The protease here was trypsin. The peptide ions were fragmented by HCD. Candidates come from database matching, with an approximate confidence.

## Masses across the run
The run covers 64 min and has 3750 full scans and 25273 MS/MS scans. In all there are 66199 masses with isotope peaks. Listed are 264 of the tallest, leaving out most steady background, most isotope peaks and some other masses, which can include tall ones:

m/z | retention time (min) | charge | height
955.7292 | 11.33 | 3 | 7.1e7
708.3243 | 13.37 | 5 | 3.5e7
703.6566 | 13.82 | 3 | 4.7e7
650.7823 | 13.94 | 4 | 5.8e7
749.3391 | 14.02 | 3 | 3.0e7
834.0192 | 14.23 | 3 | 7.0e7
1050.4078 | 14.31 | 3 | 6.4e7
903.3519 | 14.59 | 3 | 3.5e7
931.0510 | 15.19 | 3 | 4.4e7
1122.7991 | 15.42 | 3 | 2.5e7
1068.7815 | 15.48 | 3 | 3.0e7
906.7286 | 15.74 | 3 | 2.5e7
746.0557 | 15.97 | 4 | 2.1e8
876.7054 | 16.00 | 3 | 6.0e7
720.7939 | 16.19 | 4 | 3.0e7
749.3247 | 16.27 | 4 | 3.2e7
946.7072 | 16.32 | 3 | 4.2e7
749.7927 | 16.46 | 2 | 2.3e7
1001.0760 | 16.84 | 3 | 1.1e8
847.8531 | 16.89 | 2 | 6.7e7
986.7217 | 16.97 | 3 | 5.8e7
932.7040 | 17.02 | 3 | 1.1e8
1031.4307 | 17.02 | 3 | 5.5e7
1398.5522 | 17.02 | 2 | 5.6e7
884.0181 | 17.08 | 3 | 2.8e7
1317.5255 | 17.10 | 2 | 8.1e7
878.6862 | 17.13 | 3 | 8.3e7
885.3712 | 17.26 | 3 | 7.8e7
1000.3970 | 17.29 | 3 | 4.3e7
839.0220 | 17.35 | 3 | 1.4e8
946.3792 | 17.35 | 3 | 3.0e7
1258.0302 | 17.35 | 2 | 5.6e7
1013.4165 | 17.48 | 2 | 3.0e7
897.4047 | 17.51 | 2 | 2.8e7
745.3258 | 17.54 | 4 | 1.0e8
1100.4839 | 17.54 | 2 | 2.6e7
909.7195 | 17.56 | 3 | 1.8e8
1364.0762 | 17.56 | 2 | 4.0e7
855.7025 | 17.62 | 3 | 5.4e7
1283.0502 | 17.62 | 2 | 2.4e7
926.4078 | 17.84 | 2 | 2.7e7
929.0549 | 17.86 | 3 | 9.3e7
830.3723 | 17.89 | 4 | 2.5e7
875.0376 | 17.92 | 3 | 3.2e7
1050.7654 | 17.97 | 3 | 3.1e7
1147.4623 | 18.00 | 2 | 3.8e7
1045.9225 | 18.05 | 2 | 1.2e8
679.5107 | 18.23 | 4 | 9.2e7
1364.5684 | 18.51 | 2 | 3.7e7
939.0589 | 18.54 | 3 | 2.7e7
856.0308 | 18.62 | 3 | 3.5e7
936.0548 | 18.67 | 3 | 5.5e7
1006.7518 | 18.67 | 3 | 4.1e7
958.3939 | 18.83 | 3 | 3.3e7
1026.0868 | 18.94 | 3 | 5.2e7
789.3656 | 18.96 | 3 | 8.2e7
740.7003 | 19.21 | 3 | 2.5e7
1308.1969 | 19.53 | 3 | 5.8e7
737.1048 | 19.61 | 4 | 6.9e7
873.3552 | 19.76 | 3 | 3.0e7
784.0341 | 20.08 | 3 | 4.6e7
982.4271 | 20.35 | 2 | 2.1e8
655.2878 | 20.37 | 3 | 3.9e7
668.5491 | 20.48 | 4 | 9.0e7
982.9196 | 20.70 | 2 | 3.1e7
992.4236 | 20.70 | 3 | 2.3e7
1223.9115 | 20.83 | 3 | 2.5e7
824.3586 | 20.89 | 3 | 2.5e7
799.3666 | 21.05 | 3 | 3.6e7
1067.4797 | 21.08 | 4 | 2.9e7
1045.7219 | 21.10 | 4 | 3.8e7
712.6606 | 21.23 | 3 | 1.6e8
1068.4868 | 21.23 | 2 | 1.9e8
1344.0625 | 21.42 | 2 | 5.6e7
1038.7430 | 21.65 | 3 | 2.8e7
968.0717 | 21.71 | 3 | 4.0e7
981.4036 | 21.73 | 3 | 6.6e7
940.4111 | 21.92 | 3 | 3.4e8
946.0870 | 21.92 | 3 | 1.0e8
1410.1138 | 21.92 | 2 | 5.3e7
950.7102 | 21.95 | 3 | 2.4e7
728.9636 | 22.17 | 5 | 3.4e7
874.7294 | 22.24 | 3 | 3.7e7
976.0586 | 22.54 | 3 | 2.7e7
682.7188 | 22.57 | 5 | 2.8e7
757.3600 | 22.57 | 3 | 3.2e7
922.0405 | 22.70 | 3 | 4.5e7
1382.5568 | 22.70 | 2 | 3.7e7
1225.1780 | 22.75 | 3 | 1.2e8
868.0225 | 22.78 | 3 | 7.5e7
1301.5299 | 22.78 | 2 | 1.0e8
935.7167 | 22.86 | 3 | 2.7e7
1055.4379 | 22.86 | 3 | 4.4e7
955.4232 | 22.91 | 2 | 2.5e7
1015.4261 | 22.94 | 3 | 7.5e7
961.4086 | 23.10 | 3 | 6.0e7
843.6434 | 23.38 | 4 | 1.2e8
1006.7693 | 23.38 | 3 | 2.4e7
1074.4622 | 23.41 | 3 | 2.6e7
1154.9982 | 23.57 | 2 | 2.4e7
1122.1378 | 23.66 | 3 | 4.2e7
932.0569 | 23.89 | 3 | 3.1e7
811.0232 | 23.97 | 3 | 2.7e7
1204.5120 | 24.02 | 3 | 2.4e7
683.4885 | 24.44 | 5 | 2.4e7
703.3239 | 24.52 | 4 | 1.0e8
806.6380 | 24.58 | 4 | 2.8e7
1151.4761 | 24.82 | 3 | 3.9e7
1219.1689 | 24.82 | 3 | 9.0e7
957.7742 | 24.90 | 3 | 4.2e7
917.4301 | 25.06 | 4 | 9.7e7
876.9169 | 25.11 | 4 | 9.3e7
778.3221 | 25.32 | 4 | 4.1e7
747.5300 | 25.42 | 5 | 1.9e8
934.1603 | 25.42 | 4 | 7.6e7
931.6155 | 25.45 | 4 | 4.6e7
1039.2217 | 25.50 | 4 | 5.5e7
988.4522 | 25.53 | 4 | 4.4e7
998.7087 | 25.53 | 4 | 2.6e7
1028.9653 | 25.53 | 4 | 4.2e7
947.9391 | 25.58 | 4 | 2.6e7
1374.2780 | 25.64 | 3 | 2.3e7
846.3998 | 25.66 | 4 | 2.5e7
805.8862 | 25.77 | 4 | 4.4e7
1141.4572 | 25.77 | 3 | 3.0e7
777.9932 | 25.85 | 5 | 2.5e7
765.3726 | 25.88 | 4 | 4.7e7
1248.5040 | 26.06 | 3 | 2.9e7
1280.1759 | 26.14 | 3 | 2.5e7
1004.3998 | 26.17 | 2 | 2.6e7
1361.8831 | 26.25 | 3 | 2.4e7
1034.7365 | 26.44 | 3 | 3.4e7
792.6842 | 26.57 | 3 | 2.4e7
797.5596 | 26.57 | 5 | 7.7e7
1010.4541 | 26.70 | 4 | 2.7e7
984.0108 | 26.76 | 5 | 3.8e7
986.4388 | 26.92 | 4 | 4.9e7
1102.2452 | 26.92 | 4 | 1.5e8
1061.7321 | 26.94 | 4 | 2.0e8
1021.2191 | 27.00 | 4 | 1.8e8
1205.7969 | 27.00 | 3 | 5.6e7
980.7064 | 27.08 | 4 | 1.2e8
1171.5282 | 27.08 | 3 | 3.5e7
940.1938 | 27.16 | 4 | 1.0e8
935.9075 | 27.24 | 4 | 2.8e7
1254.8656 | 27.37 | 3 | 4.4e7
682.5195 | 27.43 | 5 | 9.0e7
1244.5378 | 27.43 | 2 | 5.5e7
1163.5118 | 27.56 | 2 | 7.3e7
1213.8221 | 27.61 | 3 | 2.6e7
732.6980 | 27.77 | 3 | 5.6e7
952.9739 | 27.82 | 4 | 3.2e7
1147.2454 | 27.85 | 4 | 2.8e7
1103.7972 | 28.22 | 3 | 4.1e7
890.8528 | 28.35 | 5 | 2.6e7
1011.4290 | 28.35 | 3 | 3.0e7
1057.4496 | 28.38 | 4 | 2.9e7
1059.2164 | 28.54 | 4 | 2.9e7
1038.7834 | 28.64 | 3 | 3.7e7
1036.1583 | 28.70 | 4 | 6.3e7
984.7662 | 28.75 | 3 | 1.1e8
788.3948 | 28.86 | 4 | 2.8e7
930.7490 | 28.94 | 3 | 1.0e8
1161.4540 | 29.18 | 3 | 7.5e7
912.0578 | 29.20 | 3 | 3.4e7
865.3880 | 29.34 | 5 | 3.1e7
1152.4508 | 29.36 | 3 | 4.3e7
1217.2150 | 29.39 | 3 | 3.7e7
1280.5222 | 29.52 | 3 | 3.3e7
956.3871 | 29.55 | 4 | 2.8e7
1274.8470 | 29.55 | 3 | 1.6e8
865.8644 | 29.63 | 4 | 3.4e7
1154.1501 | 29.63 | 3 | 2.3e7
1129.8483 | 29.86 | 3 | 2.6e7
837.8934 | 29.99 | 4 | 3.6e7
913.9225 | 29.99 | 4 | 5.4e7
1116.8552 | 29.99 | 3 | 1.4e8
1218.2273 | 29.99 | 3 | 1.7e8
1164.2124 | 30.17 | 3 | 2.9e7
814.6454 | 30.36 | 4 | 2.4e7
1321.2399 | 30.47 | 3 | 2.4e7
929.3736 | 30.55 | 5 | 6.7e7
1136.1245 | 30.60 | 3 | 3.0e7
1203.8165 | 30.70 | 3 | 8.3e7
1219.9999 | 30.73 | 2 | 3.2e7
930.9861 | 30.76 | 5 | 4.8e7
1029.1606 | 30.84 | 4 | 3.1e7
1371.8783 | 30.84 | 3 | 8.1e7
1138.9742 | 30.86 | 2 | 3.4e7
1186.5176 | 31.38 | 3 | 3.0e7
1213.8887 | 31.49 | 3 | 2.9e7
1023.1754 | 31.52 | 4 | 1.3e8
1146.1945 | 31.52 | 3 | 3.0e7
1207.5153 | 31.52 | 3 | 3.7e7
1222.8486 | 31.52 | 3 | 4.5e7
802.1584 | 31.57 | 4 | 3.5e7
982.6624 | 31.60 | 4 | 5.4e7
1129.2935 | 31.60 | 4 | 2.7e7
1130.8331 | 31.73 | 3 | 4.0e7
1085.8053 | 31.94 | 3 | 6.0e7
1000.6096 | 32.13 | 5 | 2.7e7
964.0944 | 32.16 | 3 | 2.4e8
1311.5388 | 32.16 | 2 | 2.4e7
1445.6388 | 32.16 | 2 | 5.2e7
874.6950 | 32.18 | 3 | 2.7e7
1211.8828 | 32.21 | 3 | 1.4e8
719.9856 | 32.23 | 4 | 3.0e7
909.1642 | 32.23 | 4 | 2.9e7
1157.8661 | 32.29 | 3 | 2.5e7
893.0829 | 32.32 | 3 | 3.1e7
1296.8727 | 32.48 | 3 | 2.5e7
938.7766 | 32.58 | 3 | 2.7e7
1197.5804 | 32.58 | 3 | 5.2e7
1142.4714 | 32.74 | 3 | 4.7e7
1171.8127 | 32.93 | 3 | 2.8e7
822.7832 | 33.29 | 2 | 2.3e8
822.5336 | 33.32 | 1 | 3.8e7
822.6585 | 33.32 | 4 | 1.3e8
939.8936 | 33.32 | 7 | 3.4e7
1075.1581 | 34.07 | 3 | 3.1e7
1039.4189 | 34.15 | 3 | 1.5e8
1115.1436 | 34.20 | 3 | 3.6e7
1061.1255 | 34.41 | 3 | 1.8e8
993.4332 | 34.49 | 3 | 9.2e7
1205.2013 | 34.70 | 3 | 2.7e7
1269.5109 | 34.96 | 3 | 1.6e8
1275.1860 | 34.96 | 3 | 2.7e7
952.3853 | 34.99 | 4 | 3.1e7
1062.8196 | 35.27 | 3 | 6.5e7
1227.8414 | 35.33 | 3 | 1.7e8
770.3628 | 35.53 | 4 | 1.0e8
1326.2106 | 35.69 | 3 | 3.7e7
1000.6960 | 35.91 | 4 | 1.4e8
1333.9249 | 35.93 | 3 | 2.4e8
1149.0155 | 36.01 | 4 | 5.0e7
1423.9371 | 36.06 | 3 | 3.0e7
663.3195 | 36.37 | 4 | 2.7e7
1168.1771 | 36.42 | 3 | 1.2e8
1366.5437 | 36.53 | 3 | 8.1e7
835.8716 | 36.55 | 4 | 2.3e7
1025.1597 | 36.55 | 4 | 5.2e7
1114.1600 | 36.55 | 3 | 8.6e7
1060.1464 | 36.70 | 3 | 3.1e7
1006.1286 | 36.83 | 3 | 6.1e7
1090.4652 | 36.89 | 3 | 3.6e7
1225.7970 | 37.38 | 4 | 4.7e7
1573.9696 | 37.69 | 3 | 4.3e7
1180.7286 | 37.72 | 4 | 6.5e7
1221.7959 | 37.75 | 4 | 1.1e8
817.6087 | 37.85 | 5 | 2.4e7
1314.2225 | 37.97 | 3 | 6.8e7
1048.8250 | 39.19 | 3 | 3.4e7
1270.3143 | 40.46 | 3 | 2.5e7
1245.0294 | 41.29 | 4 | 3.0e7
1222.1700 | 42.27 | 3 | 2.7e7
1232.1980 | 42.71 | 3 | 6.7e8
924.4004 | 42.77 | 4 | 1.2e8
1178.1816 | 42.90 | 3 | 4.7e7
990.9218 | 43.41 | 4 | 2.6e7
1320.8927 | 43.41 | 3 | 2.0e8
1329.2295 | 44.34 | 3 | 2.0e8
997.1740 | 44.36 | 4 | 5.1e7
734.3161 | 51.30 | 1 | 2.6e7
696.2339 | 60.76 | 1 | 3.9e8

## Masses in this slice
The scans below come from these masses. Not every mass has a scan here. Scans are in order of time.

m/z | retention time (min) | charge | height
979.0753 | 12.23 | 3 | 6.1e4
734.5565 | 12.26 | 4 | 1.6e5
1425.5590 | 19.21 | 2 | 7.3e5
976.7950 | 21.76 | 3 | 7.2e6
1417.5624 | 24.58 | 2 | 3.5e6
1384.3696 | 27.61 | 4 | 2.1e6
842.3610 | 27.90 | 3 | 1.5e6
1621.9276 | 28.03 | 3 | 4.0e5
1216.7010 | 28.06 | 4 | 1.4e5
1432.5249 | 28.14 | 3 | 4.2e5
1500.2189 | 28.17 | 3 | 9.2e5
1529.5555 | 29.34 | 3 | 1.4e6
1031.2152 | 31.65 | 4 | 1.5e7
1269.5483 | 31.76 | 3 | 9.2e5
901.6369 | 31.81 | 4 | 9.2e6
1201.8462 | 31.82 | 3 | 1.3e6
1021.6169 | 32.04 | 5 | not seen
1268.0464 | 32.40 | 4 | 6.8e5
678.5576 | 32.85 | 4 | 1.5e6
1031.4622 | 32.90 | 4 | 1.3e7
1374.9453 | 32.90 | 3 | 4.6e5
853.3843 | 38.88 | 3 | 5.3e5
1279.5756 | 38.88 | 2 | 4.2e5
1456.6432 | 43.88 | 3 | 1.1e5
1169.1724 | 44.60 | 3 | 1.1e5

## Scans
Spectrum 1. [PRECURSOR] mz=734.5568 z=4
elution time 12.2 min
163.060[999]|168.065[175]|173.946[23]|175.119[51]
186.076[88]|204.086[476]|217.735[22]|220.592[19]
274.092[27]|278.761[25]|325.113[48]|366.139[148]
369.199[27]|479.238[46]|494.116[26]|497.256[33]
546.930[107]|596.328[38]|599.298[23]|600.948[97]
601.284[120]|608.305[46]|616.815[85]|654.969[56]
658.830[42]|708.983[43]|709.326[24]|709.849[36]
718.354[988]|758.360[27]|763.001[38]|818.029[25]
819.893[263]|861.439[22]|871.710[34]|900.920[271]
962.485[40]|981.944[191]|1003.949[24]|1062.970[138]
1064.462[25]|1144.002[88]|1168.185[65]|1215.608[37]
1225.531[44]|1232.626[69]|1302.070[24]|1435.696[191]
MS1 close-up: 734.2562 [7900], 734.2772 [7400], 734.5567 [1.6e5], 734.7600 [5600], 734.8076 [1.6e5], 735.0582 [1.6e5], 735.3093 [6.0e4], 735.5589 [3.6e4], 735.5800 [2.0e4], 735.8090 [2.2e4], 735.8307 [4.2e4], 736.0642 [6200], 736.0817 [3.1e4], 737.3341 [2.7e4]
First choice: GN[+1702.5813]VTQHVQGHR
Match probability: 90%
Other contenders: none
Explained peaks:
168.07: ox HexNAc-2H2O
175.12: y1
186.08: ox HexNAc-H2O
204.09: ox HexNAc
366.14: ox HexHexNAc
369.20: y3
479.24: Y1+++
497.26: y4
546.93: Y2+++
596.33: y5
600.95: Y3+++
601.28: Y3+++ isotope
616.82: Y0++
654.97: Y4+++
708.98: Y5+++
718.35: b7-H2O
819.89: Y2++
861.44: y7
900.92: Y3++
962.49: y8
981.94: Y4++
1062.97: Y5++
1232.63: Y0
1435.70: Y1

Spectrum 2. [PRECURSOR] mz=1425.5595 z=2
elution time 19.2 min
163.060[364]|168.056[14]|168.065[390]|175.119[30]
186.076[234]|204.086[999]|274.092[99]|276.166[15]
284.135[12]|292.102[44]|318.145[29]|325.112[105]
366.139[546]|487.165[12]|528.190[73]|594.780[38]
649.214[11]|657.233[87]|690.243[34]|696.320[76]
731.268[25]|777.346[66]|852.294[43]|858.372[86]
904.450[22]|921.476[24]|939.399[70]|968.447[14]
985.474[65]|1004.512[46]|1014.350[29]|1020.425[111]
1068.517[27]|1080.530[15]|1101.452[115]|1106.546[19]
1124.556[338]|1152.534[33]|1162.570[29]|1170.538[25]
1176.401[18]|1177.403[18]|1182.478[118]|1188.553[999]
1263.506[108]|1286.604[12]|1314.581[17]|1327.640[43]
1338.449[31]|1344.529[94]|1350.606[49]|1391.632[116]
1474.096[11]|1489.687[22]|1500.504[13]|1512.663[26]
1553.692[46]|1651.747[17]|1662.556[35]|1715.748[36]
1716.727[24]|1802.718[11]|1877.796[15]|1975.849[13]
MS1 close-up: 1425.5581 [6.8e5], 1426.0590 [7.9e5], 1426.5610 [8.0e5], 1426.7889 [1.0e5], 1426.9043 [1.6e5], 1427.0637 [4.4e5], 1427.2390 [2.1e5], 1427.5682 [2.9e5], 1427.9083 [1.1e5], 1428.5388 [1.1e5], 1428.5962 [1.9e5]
First choice: STFINM[+15.9949]TR carrying about 1865 Da of N-glycan of unsettled composition
Match probability: 90%
Other contenders: none
Explained peaks:
168.07: ox HexNAc-2H2O
175.12: y1
186.08: ox HexNAc-H2O
204.09: ox HexNAc
276.17: y2
318.15: b3-H2O
366.14: ox HexHexNAc
528.19: ox Hex2HexNAc
594.78: Y1++
696.32: Y2++
777.35: Y3++
858.37: Y4++
939.40: Y5++
985.47: Y0
1188.55: Y1
1391.63: Y2
1553.69: Y3
1715.75: Y4
1877.80: Y5

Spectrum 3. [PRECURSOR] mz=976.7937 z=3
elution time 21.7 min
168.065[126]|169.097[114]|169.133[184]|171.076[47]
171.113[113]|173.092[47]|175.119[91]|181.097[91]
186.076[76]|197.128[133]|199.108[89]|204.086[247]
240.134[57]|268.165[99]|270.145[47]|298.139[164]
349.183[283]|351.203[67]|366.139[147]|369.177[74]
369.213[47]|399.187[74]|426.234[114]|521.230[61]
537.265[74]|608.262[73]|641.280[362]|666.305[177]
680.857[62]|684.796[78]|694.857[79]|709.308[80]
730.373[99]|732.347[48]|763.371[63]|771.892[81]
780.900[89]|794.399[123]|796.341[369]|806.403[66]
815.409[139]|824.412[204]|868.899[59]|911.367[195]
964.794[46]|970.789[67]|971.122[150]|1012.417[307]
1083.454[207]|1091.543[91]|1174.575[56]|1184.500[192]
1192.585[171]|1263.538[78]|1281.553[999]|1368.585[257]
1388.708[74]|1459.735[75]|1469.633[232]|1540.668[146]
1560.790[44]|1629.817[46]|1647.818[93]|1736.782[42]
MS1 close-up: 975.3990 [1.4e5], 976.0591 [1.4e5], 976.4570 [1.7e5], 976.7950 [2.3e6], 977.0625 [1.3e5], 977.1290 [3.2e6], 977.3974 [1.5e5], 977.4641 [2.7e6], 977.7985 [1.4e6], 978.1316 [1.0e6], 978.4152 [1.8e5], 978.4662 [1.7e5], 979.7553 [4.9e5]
First choice: [-17.0265]-QEKPAEKPAETPVATSPTATDSTSGDSSR
Match probability: 99%
Other contenders: none
Explained peaks:
169.10: internal-PA
169.13: internal-PV-CO
171.11: internal-VA
173.09: internal-AT
175.12: y1
181.10: internal-TP-H2O
197.13: internal-PV
199.11: internal-TP
268.17: internal-PVA
270.15: internal-PTA
298.14: internal-PAE
349.18: y3
369.18: b3
369.21: internal-TPVA
399.19: internal-PAET
426.23: internal-EKPA
521.23: y5
537.27: b5
608.26: y6
641.28: y13++
666.31: b6
684.80: y14++
694.86: b13++
709.31: y7
730.37: b14++
771.89: b15-H2O++
780.90: b15++
794.40: b7
796.34: y8
815.41: b16-H2O++
824.41: b16++
868.90: y18++
911.37: y9
970.79: prec-H2O+++
971.12: prec-NH3+++
1012.42: y10
1083.45: y11
1091.54: b10
1174.58: b11-H2O
1184.50: y12
1192.59: b11
1263.54: y13-H2O
1281.55: y13
1368.59: y14
1388.71: b13
1459.74: b14
1469.63: y15
1540.67: y16
1560.79: b15
1629.82: b16-H2O
1647.82: b16
1736.78: y18

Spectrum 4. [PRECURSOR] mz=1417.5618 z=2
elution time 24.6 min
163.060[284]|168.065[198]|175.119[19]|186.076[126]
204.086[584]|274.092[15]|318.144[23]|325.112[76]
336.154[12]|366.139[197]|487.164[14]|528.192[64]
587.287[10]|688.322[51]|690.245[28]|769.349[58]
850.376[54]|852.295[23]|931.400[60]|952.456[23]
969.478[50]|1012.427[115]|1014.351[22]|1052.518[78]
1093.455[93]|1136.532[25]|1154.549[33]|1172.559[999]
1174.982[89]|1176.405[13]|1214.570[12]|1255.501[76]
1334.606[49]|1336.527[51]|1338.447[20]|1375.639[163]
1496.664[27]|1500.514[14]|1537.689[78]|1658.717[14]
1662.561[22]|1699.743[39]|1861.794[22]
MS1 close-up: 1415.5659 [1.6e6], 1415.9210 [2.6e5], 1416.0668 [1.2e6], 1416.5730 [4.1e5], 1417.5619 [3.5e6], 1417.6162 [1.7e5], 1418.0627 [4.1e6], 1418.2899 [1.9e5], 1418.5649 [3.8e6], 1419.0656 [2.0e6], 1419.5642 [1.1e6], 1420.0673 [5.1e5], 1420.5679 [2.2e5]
First choice: STFIN[+1864.6342]MTR
Match probability: 90%
Other contenders: none
Explained peaks:
168.07: ox HexNAc-2H2O
175.12: y1
186.08: ox HexNAc-H2O
204.09: ox HexNAc
318.14: b3-H2O
336.15: b3
366.14: ox HexHexNAc
528.19: ox Hex2HexNAc
688.32: Y2++
769.35: Y3++
850.38: Y4++
931.40: Y5++
969.48: Y0
1172.56: Y1
1375.64: Y2
1537.69: Y3
1699.74: Y4
1861.79: Y5

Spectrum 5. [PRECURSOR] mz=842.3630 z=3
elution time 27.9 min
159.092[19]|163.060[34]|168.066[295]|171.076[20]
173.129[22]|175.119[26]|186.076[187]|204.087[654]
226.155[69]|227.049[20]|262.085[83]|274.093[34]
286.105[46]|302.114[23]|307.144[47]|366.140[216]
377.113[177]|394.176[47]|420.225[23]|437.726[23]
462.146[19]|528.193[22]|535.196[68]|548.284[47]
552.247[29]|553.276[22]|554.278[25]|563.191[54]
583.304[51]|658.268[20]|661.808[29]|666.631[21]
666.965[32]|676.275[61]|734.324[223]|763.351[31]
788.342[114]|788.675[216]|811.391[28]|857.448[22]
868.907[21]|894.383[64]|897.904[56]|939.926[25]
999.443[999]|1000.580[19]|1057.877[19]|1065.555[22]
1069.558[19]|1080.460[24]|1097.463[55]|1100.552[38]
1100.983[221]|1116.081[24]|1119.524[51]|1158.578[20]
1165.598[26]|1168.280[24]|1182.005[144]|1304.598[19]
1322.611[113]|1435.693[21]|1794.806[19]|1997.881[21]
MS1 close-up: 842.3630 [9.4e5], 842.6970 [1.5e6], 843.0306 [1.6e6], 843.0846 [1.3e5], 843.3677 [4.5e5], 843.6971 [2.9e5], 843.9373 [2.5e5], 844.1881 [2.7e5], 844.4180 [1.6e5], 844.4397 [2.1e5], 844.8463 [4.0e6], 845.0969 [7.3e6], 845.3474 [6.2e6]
First choice: TC[+57.0215]DWLPKPN[+730.2644]MSASC[+57.0215]K
Match probability: 90%
Other contenders: none
Explained peaks:
159.09: W immonium
168.07: ox HexNAc-2H2O
186.08: ox HexNAc-H2O
204.09: ox HexNAc
226.16: internal-PK
262.09: b2
302.11: internal-DW
307.14: y2
366.14: ox HexHexNAc
377.11: b3
394.18: y3
462.15: internal-C[+57.0215]DW
528.19: ox Hex2HexNAc
535.20: a4
552.25: y5
563.19: b4
658.27: b5-H2O
666.63: Y1+++
666.97: Y1+++ isotope
676.28: b5
734.32: Y2+++
788.34: Y3+++
788.68: Y3+++ isotope
894.38: y8
897.90: Y0++
999.44: Y1++
1100.98: Y2++
1119.52: y10
1182.01: Y3++
1794.81: Y0
1997.88: Y1

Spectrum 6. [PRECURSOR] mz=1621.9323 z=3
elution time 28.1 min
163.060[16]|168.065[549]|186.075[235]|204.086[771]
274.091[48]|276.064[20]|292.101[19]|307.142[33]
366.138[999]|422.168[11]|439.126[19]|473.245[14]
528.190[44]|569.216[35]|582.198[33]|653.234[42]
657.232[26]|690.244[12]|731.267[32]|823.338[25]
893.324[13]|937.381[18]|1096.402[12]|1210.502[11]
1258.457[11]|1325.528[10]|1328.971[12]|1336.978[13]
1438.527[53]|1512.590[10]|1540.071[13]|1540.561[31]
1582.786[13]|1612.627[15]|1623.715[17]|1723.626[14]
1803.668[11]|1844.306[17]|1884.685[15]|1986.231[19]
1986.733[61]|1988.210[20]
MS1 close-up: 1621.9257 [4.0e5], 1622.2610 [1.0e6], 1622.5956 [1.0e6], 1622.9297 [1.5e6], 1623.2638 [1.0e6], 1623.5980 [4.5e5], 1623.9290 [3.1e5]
First choice: C[+57.0215]DYYGC[+57.0215]NQTADDC[+57.0215]LNGLAC[+57.0215]DC[+57.0215]K, glycosylated (about 2191 Da of glycan, composition uncertain)
Match probability: 90%
Other contenders: none
Explained peaks:
168.07: ox HexNAc-2H2O
186.08: ox HexNAc-H2O
204.09: ox HexNAc
276.06: b2
307.14: y2
366.14: ox HexHexNAc
422.17: y3
439.13: b3
528.19: ox Hex2HexNAc
582.20: y4
653.23: y5
823.34: y7
937.38: y8
1210.50: y10
1325.53: y11
1336.98: Y0++
1438.53: Y1++
1540.07: Y2++
1540.56: Y2++ isotope
1612.63: y14

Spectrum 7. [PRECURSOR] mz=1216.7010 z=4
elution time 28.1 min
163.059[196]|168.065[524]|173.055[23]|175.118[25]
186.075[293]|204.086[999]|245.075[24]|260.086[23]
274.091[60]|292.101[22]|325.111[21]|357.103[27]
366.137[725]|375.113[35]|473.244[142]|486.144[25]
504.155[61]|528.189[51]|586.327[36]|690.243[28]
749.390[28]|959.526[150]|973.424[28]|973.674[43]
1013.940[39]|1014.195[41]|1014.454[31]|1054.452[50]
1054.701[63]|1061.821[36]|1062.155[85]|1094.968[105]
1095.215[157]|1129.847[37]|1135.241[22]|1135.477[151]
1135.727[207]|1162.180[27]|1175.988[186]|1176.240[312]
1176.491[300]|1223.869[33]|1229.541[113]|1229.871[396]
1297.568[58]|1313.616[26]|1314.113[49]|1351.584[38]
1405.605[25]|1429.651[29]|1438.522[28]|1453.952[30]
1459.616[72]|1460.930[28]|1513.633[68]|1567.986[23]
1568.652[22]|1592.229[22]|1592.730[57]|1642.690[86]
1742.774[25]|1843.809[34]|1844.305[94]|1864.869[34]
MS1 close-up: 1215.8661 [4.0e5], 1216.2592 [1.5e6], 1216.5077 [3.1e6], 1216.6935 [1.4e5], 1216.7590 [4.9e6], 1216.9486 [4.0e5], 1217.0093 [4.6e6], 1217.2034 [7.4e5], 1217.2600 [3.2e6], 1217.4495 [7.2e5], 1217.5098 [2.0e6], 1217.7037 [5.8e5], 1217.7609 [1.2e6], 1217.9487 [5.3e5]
First choice: no reliable match

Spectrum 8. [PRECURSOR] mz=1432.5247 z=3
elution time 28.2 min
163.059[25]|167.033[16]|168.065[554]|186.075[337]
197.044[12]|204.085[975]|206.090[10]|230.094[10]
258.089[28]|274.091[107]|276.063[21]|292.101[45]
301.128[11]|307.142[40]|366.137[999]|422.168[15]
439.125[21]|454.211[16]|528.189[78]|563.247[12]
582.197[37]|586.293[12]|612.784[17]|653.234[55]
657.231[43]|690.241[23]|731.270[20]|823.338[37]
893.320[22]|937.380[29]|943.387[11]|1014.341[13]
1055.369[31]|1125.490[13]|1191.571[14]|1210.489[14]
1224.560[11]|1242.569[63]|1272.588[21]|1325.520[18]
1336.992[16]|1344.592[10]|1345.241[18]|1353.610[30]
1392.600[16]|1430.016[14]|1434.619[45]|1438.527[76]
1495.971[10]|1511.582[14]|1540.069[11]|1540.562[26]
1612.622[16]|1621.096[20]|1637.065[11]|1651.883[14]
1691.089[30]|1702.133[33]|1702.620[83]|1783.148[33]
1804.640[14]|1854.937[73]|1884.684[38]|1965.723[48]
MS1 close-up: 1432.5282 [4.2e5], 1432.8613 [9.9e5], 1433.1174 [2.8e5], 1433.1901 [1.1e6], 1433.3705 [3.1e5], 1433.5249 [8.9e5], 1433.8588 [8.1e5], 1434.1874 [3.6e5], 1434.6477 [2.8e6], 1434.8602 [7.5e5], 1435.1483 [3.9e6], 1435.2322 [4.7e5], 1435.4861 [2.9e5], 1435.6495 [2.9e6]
First choice: C[+57.0215]DYYGC[+57.0215]NQTADDC[+57.0215]LNGLAC[+57.0215]DC[+57.0215]K plus an N-glycan near 1623 Da; its composition is open
Match probability: 90%
Other contenders: none
Explained peaks:
168.07: ox HexNAc-2H2O
186.08: ox HexNAc-H2O
204.09: ox HexNAc
276.06: b2
307.14: y2
366.14: ox HexHexNAc
422.17: y3
439.13: b3
528.19: ox Hex2HexNAc
582.20: y4
653.23: y5
823.34: y7
937.38: y8
1210.49: y10
1325.52: y11
1336.99: Y0++
1438.53: Y1++
1511.58: y13
1540.07: Y2++
1540.56: Y2++ isotope
1612.62: y14
1621.10: Y3++
1783.15: Y5++

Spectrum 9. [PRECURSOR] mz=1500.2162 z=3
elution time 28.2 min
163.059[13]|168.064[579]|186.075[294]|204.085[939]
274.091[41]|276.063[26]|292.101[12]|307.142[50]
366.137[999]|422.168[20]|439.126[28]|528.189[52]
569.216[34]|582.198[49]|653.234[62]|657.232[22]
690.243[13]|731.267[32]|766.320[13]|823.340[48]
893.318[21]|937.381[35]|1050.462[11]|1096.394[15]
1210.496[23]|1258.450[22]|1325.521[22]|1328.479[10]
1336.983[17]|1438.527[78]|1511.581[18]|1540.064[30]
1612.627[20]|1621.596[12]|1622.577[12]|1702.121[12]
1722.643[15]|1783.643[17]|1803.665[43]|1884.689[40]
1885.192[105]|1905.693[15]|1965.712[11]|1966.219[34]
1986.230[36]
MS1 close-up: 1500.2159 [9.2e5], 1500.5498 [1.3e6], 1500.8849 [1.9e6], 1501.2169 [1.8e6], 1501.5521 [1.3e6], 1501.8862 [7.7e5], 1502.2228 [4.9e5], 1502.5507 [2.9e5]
First choice: C[+57.0215]DYYGC[+57.0215]NQTADDC[+57.0215]LNGLAC[+57.0215]DC[+57.0215]K with an N-glycan of about 1826 Da, composition not settled
Match probability: 90%
Other contenders: none
Explained peaks:
168.06: ox HexNAc-2H2O
186.08: ox HexNAc-H2O
204.09: ox HexNAc
276.06: b2
307.14: y2
366.14: ox HexHexNAc
422.17: y3
439.13: b3
528.19: ox Hex2HexNAc
582.20: y4
653.23: y5
766.32: y6
823.34: y7
937.38: y8
1050.46: y9
1210.50: y10
1325.52: y11
1336.98: Y0++
1438.53: Y1++
1511.58: y13
1540.06: Y2++
1612.63: y14
1702.12: Y4++

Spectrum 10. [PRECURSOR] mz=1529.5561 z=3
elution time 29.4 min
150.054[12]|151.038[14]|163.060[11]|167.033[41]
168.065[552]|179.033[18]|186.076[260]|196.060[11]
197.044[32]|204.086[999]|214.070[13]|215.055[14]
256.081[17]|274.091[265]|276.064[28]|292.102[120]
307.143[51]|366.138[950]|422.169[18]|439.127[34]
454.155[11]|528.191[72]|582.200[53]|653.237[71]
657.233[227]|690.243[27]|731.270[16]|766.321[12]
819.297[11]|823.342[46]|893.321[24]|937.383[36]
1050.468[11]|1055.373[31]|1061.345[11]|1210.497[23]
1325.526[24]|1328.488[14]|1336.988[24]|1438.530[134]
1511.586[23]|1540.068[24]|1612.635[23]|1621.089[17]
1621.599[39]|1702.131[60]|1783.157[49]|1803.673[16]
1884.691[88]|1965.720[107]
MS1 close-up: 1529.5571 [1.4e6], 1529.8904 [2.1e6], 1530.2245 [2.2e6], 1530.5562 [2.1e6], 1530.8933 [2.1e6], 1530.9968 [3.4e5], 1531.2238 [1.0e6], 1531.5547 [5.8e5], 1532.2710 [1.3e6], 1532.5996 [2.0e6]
First choice: C[+57.0215]DYYGC[+57.0215]N[+1913.6770]QTADDC[+57.0215]LNGLAC[+57.0215]DC[+57.0215]K
Match probability: 90%
Other contenders: none
Explained peaks:
168.07: ox HexNAc-2H2O
186.08: ox HexNAc-H2O
204.09: ox HexNAc
274.09: ox NeuAc-H2O
276.06: b2
292.10: ox NeuAc
307.14: y2
366.14: ox HexHexNAc
422.17: y3
439.13: b3
528.19: ox Hex2HexNAc
582.20: y4
653.24: y5
657.23: ox HexHexNAcNeuAc
766.32: y6
823.34: y7
937.38: y8
1050.47: y9
1061.35: b8
1210.50: y10
1325.53: y11
1336.99: Y0++
1438.53: Y1++
1511.59: y13
1540.07: Y2++
1612.64: y14
1621.09: Y3++
1621.60: Y3++ isotope
1702.13: Y4++
1783.16: Y5++

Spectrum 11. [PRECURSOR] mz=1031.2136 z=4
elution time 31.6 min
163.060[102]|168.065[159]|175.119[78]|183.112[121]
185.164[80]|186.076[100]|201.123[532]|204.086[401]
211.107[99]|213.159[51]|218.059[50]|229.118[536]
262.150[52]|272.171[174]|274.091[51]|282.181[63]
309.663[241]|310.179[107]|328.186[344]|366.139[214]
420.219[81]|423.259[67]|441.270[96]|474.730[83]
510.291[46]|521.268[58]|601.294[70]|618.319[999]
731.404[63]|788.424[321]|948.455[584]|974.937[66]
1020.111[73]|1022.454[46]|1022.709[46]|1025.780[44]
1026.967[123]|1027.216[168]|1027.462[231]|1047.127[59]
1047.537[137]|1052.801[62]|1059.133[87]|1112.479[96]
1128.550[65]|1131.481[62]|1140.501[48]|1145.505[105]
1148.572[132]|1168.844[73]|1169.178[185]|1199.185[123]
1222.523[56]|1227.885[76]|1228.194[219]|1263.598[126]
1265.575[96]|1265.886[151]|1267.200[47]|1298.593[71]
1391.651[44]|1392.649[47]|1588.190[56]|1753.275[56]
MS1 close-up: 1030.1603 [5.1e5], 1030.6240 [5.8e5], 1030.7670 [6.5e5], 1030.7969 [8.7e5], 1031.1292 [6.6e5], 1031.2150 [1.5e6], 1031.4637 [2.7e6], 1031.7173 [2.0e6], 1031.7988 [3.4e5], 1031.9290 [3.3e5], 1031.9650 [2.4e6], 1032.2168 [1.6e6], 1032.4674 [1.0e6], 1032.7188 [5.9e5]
First choice: EVVLSC[+57.0215]PNGGSLTHTYTHIESC[+57.0215]QC[+57.0215]QDTVC[+57.0215]GLPTGTSR
Match probability: 90%
Other contenders: none
Explained peaks:
175.12: y1
185.16: internal-VL-CO
201.12: a2
211.11: b2-H2O
213.16: internal-VL
218.06: internal-C[+57.0215]G
229.12: b2
262.15: y2
309.66: y6++
310.18: b3-H2O
328.19: b3
420.22: y4
423.26: b4-H2O
441.27: b4
474.73: y9++
510.29: b5-H2O
521.27: y5
601.29: y6-NH3
618.32: y6
731.40: y7
788.42: y8
948.46: y9
1025.78: b27+++
1026.97: prec-NH3++++
1027.22: prec-NH3++++ isotope
1027.46: prec-NH3++++ 2nd isotope
1145.51: y31+++
1148.57: y11
1168.84: b31+++
1169.18: b31+++ isotope
1263.60: y12
1391.65: y13
1392.65: y13 isotope

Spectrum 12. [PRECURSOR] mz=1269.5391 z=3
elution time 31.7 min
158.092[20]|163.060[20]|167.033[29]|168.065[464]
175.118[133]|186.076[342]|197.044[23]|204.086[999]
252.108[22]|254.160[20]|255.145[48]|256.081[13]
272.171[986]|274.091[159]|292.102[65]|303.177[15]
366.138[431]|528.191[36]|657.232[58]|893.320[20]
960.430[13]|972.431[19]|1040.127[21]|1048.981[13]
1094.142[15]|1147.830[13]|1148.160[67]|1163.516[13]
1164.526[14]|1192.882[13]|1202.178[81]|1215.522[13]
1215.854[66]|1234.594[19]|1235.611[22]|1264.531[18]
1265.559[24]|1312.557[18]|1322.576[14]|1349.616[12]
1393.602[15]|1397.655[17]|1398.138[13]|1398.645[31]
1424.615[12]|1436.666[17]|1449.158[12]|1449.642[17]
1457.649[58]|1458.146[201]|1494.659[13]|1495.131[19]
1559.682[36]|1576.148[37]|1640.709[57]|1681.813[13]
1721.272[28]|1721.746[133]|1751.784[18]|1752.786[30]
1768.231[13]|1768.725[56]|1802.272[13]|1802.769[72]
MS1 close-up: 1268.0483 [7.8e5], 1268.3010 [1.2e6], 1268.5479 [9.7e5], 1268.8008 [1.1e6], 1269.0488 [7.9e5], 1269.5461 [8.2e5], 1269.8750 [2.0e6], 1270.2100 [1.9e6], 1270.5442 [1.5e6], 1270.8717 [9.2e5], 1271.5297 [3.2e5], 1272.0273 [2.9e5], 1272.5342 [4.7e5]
First choice: HNNDTQHIWESDSNEFSVIADPR, glycosylated (about 1095 Da of glycan, composition uncertain)
Match probability: 90%
Other contenders: none
Explained peaks:
158.09: y1-NH3
168.07: ox HexNAc-2H2O
175.12: y1
186.08: ox HexNAc-H2O
204.09: ox HexNAc
252.11: b2
254.16: y2-H2O
255.15: y2-NH3
272.17: y2
366.14: ox HexHexNAc
528.19: ox Hex2HexNAc
960.43: b8
1147.83: Y4+++
1164.53: y20-H2O++
1234.59: y11
1349.62: y12
1436.67: y13
1457.65: Y1++
1751.78: y15
1752.79: y15 isotope
1802.27: Y5++

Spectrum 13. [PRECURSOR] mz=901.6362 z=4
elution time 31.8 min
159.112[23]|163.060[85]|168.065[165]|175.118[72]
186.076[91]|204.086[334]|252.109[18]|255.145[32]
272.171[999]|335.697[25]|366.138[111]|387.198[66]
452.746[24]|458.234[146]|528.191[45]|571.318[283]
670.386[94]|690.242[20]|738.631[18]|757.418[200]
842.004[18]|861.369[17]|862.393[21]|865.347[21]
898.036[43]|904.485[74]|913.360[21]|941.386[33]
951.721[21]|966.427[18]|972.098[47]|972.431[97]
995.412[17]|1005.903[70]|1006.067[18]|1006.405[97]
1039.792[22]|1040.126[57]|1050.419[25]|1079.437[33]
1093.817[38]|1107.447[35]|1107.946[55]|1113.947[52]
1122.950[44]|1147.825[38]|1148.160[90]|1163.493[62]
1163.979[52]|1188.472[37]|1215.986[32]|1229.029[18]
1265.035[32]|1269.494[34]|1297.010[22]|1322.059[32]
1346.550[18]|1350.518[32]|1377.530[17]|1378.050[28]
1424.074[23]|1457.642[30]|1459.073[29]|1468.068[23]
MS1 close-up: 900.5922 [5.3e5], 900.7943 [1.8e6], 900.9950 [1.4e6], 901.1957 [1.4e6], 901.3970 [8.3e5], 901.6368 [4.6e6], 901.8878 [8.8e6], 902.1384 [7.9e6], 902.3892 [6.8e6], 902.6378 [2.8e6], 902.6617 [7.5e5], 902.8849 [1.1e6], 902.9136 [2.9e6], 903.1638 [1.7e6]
First choice: HNN[+892.3172]DTQHIWESDSNEFSVIADPR
Match probability: 90%
Other contenders: none
Explained peaks:
168.07: ox HexNAc-2H2O
175.12: y1
186.08: ox HexNAc-H2O
204.09: ox HexNAc
252.11: b2
255.15: y2-NH3
272.17: y2
335.70: y6++
366.14: ox HexHexNAc
387.20: y3
452.75: y8++
458.23: y4
528.19: ox Hex2HexNAc
571.32: y5
670.39: y6
757.42: y7
904.49: y8
972.10: Y1+++
972.43: Y1+++ isotope
1039.79: Y2+++
1040.13: Y2+++ isotope
1093.82: Y3+++
1147.83: Y4+++
1148.16: Y4+++ isotope
1457.64: Y1++

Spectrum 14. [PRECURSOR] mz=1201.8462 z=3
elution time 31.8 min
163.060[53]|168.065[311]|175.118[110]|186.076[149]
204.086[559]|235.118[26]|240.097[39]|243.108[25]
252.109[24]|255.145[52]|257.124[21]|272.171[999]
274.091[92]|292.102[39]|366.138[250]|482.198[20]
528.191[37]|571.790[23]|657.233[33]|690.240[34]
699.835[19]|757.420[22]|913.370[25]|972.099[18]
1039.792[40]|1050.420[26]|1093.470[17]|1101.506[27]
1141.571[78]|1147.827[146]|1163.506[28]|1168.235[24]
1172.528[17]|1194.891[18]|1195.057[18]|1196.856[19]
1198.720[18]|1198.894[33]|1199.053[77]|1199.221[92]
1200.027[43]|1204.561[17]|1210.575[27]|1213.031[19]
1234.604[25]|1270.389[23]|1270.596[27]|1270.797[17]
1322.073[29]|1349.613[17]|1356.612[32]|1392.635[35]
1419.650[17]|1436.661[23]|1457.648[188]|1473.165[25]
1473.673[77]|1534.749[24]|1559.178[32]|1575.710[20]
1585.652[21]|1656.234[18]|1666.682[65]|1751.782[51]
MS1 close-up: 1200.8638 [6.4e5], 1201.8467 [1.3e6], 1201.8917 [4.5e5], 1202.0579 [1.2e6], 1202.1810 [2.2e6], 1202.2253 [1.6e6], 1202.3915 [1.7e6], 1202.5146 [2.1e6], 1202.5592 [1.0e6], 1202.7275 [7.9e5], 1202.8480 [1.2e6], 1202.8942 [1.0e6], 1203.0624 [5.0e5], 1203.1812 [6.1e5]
First choice: HNNDTQHIWESDSNEFSVIADPR carrying about 892 Da of N-glycan of unsettled composition
Match probability: 90%
Other contenders: none
Explained peaks:
168.07: ox HexNAc-2H2O
175.12: y1
186.08: ox HexNAc-H2O
204.09: ox HexNAc
252.11: b2
255.15: y2-NH3
272.17: y2
366.14: ox HexHexNAc
482.20: internal-DTQH
528.19: ox Hex2HexNAc
757.42: y7
972.10: Y1+++
1039.79: Y2+++
1147.83: Y4+++
1234.60: y11
1436.66: y13
1457.65: Y1++
1559.18: Y2++
1751.78: y15

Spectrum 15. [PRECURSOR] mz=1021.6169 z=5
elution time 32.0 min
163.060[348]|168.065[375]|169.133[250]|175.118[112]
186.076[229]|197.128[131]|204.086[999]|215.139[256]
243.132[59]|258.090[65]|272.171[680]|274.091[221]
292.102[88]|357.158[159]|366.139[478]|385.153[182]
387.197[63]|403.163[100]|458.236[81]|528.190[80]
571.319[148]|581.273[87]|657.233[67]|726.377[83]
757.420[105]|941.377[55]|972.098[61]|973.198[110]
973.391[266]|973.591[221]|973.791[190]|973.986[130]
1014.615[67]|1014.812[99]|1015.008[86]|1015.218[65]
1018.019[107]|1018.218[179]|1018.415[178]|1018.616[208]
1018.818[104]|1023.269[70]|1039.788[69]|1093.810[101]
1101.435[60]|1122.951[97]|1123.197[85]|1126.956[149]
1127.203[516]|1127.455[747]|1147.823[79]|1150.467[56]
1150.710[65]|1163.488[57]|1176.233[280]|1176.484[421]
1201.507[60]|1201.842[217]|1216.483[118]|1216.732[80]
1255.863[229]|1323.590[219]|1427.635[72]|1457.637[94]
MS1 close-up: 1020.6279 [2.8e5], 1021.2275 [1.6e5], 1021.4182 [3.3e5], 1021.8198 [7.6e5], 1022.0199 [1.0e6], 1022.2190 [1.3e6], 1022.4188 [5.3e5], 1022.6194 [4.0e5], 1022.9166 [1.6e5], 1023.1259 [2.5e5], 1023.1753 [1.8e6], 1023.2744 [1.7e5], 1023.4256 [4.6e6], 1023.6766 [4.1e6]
First choice: HNNDTQHIWESDSNEFSVIADPR with an N-glycan of about 2393 Da, composition not settled
Match probability: 90%
Other contenders: none
Explained peaks:
168.07: ox HexNAc-2H2O
175.12: y1
186.08: ox HexNAc-H2O
204.09: ox HexNAc
272.17: y2
274.09: ox NeuAc-H2O
292.10: ox NeuAc
366.14: ox HexHexNAc
387.20: y3
403.16: internal-WES
458.24: y4
528.19: ox Hex2HexNAc
571.32: y5
657.23: ox HexHexNAcNeuAc
757.42: y7
972.10: Y1+++
1039.79: Y2+++
1093.81: Y3+++
1147.82: Y4+++
1201.84: Y5+++
1457.64: Y1++

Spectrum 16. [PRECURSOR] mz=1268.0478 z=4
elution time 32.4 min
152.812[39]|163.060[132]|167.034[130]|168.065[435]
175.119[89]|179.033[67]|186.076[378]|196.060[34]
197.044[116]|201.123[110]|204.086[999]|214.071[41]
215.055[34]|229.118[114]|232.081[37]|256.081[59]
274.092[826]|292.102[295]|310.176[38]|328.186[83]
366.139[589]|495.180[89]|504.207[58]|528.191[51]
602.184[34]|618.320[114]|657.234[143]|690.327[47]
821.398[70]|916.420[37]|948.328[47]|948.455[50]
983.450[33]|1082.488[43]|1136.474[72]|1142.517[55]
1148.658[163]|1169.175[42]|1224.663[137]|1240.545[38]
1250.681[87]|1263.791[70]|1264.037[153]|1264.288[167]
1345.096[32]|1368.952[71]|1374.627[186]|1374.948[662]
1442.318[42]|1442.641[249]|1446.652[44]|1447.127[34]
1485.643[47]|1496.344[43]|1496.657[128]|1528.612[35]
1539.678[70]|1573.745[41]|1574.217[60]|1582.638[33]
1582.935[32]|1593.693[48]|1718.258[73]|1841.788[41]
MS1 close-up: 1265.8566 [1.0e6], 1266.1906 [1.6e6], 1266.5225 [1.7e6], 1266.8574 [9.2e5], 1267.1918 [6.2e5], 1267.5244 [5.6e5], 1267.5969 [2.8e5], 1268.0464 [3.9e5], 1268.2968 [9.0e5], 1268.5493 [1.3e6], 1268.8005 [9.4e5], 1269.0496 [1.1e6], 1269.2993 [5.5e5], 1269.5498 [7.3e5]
First choice: unknown

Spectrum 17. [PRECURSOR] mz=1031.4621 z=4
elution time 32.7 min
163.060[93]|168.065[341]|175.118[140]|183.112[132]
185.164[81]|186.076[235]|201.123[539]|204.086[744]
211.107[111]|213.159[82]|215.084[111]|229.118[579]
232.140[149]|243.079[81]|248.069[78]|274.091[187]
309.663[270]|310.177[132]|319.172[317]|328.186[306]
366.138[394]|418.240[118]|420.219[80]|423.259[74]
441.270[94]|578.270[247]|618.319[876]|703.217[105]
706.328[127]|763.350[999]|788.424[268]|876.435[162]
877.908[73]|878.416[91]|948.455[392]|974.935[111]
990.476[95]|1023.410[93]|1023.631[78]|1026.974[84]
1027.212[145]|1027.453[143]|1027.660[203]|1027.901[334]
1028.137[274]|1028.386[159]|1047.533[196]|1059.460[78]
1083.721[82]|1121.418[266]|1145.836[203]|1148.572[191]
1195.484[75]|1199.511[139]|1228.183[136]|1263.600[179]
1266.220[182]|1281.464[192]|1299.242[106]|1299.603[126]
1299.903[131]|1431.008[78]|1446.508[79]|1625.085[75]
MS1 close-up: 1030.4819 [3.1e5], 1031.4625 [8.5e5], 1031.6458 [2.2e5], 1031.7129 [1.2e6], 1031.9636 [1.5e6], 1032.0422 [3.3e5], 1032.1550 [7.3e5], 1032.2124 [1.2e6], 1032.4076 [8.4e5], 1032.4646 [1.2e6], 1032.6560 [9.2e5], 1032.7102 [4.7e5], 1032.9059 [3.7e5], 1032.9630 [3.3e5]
Compared with scan 11, this peptide measures about 0.99 Da heavier. Shared peaks include that scan's y1, y4, y6, y6++, y8, y9, y11 and y12. Moved by the same mass, divided by the ion's charge: scan 11's y31+++ to 1145.84.
First choice: EVVLSC[+57.0215]PN[+0.9840]GGSLTHTYTHIESC[+57.0215]QC[+57.0215]QDTVC[+57.0215]GLPTGTSR
Match probability: 65%
Other contenders: none
Explained peaks:
175.12: y1
201.12: a2
211.11: b2-H2O
229.12: b2
309.66: y6++
310.18: b3-H2O
328.19: b3
420.22: y4
423.26: b4-H2O
441.27: b4
618.32: y6
788.42: y8
948.46: y9
1027.21: prec-NH3++++
1145.84: y31+++
1148.57: y11
1228.18: y33+++
1263.60: y12

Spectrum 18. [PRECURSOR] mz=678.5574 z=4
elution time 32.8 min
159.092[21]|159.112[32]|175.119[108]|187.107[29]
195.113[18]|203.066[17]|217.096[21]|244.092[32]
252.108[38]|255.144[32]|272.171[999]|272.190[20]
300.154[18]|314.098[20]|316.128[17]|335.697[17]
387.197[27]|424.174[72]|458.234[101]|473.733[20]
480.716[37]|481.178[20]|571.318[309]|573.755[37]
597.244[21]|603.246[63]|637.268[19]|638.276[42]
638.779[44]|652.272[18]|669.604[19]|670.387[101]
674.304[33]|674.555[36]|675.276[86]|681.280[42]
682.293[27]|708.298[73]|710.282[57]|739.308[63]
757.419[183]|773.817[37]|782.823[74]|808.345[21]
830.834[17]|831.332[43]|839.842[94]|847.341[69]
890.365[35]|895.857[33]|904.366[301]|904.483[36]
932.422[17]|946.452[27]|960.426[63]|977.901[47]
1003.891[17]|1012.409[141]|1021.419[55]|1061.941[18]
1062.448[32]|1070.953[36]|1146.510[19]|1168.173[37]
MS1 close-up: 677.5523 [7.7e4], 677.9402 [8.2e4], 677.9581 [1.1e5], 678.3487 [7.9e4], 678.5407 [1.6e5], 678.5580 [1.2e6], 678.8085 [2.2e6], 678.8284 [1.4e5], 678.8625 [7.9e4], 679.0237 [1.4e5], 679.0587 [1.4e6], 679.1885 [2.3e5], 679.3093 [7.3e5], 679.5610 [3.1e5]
First choice: HNNDTQHIWESDSNEFSVIADPR
Match probability: 99%
Other contenders: none
Explained peaks:
159.09: W immonium
159.11: internal-SV-CO
175.12: y1
187.11: internal-SV
203.07: internal-SD
244.09: internal-NE
252.11: b2
255.14: y2-NH3
272.17: y2
300.15: internal-IAD
316.13: internal-WE
335.70: y6++
387.20: y3
424.17: b7++
458.23: y4
480.72: b8++
481.18: b4
571.32: y5
573.76: b9++
603.25: b15+++
638.28: b10++
638.78: b10++ isotope
652.27: b16+++
670.39: y6
674.30: prec-NH3++++
674.56: prec-NH3++++ isotope
681.28: b17+++
682.29: a6
710.28: b6
739.31: b12++
757.42: y7
773.82: b13-H2O++
782.82: b13++
830.83: b14-H2O++
831.33: b14-NH3++
839.84: b14++
847.34: b7
895.86: b15-NH3++
904.37: b15++
904.48: y8
960.43: b8
977.90: b16++
1012.41: b17-H2O++
1021.42: b17++
1061.94: b18-H2O++
1062.45: b18-H2O++ isotope
1070.95: b18++
1146.51: b9

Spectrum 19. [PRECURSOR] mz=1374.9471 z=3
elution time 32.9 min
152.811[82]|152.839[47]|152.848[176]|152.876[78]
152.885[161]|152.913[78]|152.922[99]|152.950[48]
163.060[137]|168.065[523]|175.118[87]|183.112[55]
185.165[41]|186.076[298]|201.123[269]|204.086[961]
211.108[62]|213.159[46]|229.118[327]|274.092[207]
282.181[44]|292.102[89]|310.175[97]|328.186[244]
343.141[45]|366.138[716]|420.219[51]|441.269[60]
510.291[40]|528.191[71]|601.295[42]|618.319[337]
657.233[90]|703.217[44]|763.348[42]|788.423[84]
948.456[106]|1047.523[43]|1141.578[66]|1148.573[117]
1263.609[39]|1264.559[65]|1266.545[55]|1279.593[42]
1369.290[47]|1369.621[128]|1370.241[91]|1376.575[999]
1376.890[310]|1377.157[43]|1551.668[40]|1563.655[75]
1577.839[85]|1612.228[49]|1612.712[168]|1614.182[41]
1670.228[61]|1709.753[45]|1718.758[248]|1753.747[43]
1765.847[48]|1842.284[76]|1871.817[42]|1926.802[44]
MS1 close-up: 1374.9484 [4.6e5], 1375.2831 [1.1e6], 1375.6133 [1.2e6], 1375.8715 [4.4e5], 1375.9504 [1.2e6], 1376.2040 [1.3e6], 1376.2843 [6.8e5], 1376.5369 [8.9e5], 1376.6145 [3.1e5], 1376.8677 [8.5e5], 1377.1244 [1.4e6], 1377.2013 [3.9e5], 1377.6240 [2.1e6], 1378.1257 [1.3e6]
Relative to scan 11, the neutral mass is about 0.99 Da heavier. Recurring here: scan 11's b3, b4, y1, y4, y6, y8, y9 and y11.
First choice: EVVLSC[+57.0215]PN[+0.9840]GGSLTHTYTHIESC[+57.0215]QC[+57.0215]QDTVC[+57.0215]GLPTGTSR
Match probability: 85%
Other contenders: none
Explained peaks:
175.12: y1
201.12: a2
211.11: b2-H2O
229.12: b2
310.18: b3-H2O
328.19: b3
420.22: y4
441.27: b4
510.29: b5-H2O
601.30: y6-NH3
618.32: y6
788.42: y8
948.46: y9
1047.52: y10
1148.57: y11
1871.82: b34-H2O++
1926.80: y17

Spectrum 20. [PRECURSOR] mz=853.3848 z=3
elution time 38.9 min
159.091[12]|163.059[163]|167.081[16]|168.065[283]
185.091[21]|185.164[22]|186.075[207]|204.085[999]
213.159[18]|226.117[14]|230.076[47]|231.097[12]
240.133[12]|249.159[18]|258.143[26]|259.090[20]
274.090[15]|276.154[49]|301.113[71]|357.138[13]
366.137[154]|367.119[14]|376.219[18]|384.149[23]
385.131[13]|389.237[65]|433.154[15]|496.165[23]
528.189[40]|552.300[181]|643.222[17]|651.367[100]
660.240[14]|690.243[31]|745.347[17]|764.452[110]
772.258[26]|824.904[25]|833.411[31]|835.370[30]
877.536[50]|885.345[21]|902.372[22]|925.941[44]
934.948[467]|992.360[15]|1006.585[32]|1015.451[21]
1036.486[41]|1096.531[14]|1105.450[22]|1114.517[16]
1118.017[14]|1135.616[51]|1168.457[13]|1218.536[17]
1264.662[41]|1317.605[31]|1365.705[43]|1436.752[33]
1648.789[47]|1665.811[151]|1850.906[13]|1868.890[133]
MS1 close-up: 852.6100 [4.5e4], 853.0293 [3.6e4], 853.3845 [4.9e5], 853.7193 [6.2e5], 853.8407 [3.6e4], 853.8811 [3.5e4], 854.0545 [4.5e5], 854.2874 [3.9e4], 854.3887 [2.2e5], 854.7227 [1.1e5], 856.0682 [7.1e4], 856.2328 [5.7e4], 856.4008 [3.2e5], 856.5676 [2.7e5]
First choice: DN[+892.3172]ATEEEILVYLEK
Match probability: 90%
Other contenders: none
Explained peaks:
168.07: ox HexNAc-2H2O
185.16: internal-LV-CO
186.08: ox HexNAc-H2O
204.09: ox HexNAc
213.16: internal-LV
230.08: b2
231.10: internal-TE
258.14: y2-H2O
259.09: internal-EE
276.15: y2
301.11: b3
366.14: ox HexHexNAc
376.22: internal-LVY
384.15: b4-H2O
385.13: b4-NH3
389.24: y3
528.19: ox Hex2HexNAc
552.30: y4
643.22: b6-NH3
651.37: y5
660.24: b6
745.35: Y3+++
764.45: y6
772.26: b7-NH3
833.41: Y0++
877.54: y7
885.35: b8-NH3
902.37: b8
934.95: Y1++
1006.59: y8
1015.45: b9
1036.49: Y2++
1114.52: b10
1135.62: y9
1264.66: y10
1365.71: y11
1436.75: y12
1665.81: Y0
1868.89: Y1

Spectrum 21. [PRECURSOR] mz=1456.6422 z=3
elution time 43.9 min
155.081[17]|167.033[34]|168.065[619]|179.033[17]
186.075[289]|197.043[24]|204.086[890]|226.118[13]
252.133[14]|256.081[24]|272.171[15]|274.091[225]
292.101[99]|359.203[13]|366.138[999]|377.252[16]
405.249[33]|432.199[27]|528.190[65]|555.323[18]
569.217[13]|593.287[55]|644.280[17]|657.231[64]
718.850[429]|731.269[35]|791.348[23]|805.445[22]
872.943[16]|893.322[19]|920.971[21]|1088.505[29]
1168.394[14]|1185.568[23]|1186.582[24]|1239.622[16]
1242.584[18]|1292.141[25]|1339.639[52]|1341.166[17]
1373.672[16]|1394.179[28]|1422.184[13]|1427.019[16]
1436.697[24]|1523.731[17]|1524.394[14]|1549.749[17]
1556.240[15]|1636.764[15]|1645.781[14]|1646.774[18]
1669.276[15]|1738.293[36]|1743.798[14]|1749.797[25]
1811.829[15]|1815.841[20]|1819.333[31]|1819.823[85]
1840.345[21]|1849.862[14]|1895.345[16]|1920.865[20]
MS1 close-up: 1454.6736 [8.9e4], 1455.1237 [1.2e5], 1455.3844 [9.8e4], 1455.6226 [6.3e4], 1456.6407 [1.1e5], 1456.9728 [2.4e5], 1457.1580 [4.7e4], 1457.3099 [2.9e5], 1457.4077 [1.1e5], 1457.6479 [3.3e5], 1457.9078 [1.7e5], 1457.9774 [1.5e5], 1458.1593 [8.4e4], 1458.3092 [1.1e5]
First choice: unassigned

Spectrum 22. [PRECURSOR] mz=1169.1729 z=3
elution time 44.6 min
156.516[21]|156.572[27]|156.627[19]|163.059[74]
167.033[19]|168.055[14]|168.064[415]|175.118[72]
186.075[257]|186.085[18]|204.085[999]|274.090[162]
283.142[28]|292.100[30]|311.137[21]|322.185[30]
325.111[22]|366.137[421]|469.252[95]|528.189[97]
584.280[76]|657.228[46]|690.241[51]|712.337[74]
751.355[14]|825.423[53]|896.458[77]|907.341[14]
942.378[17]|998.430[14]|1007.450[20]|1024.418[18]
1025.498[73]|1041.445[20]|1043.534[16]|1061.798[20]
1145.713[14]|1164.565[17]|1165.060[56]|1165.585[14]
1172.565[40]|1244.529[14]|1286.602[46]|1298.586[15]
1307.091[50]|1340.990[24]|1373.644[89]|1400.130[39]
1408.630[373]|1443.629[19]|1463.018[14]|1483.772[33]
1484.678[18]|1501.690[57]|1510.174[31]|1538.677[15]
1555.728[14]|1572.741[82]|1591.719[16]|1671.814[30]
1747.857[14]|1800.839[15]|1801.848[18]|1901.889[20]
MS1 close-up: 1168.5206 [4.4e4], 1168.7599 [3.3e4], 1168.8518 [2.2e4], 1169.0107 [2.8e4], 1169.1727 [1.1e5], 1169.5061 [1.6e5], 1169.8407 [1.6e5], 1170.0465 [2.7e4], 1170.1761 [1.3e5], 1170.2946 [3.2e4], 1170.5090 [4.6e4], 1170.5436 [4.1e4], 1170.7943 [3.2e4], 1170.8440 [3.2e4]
First choice: FYATNDTEVAQSNFEALQDFFR with an N-glycan of about 892 Da, composition not settled
Match probability: 90%
Other contenders: none
Explained peaks:
168.06: ox HexNAc-2H2O
175.12: y1
186.08: ox HexNAc-H2O
204.09: ox HexNAc
283.14: a2
311.14: b2
322.19: y2
366.14: ox HexHexNAc
469.25: y3
528.19: ox Hex2HexNAc
584.28: y4
712.34: y5
751.36: y12++
825.42: y6
896.46: y7
942.38: b8
1024.42: b9-NH3
1025.50: y8
1041.45: b9
1172.57: y9
1286.60: y10
1307.09: Y0++
1373.64: y11
1408.63: Y1++
1484.68: y12-NH3
1501.69: y12
1510.17: Y2++
1572.74: y13
1671.81: y14
1800.84: y15
1801.85: y15 isotope

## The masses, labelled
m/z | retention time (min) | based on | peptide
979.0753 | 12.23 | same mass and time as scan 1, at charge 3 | GN[+1702.5813]VTQHVQGHR
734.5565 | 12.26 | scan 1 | GN[+1702.5813]VTQHVQGHR
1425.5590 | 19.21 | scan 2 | STFINM[+15.9949]TR plus an N-glycan near 1865 Da; its composition is open
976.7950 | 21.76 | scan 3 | [-17.0265]-QEKPAEKPAETPVATSPTATDSTSGDSSR
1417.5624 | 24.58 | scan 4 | STFIN[+1864.6342]MTR
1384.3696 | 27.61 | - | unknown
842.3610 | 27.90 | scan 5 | TC[+57.0215]DWLPKPN[+730.2644]MSASC[+57.0215]K
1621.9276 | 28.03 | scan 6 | C[+57.0215]DYYGC[+57.0215]NQTADDC[+57.0215]LNGLAC[+57.0215]DC[+57.0215]K with an N-glycan of about 2191 Da, composition not settled
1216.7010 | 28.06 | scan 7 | unknown
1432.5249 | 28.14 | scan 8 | C[+57.0215]DYYGC[+57.0215]NQTADDC[+57.0215]LNGLAC[+57.0215]DC[+57.0215]K with an N-glycan of about 1623 Da, composition not settled
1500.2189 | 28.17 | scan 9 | C[+57.0215]DYYGC[+57.0215]NQTADDC[+57.0215]LNGLAC[+57.0215]DC[+57.0215]K plus an N-glycan near 1826 Da; its composition is open
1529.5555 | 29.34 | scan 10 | C[+57.0215]DYYGC[+57.0215]N[+1913.6770]QTADDC[+57.0215]LNGLAC[+57.0215]DC[+57.0215]K
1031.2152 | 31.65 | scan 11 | EVVLSC[+57.0215]PNGGSLTHTYTHIESC[+57.0215]QC[+57.0215]QDTVC[+57.0215]GLPTGTSR
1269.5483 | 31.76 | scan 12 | HNNDTQHIWESDSNEFSVIADPR, glycosylated (about 1095 Da of glycan, composition uncertain)
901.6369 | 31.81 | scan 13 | HNN[+892.3172]DTQHIWESDSNEFSVIADPR
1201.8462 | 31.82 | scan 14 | HNNDTQHIWESDSNEFSVIADPR, glycosylated (about 892 Da of glycan, composition uncertain)
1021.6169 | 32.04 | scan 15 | HNNDTQHIWESDSNEFSVIADPR plus an N-glycan near 2393 Da; its composition is open
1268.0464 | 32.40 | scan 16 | unknown
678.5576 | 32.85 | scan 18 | HNNDTQHIWESDSNEFSVIADPR
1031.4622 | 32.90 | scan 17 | EVVLSC[+57.0215]PN[+0.9840]GGSLTHTYTHIESC[+57.0215]QC[+57.0215]QDTVC[+57.0215]GLPTGTSR (uncertain)
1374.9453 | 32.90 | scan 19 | EVVLSC[+57.0215]PN[+0.9840]GGSLTHTYTHIESC[+57.0215]QC[+57.0215]QDTVC[+57.0215]GLPTGTSR
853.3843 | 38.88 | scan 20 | DN[+892.3172]ATEEEILVYLEK
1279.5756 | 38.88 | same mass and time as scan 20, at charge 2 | DN[+892.3172]ATEEEILVYLEK
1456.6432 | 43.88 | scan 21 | unknown
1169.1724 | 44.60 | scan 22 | FYATNDTEVAQSNFEALQDFFR, glycosylated (about 892 Da of glycan, composition uncertain)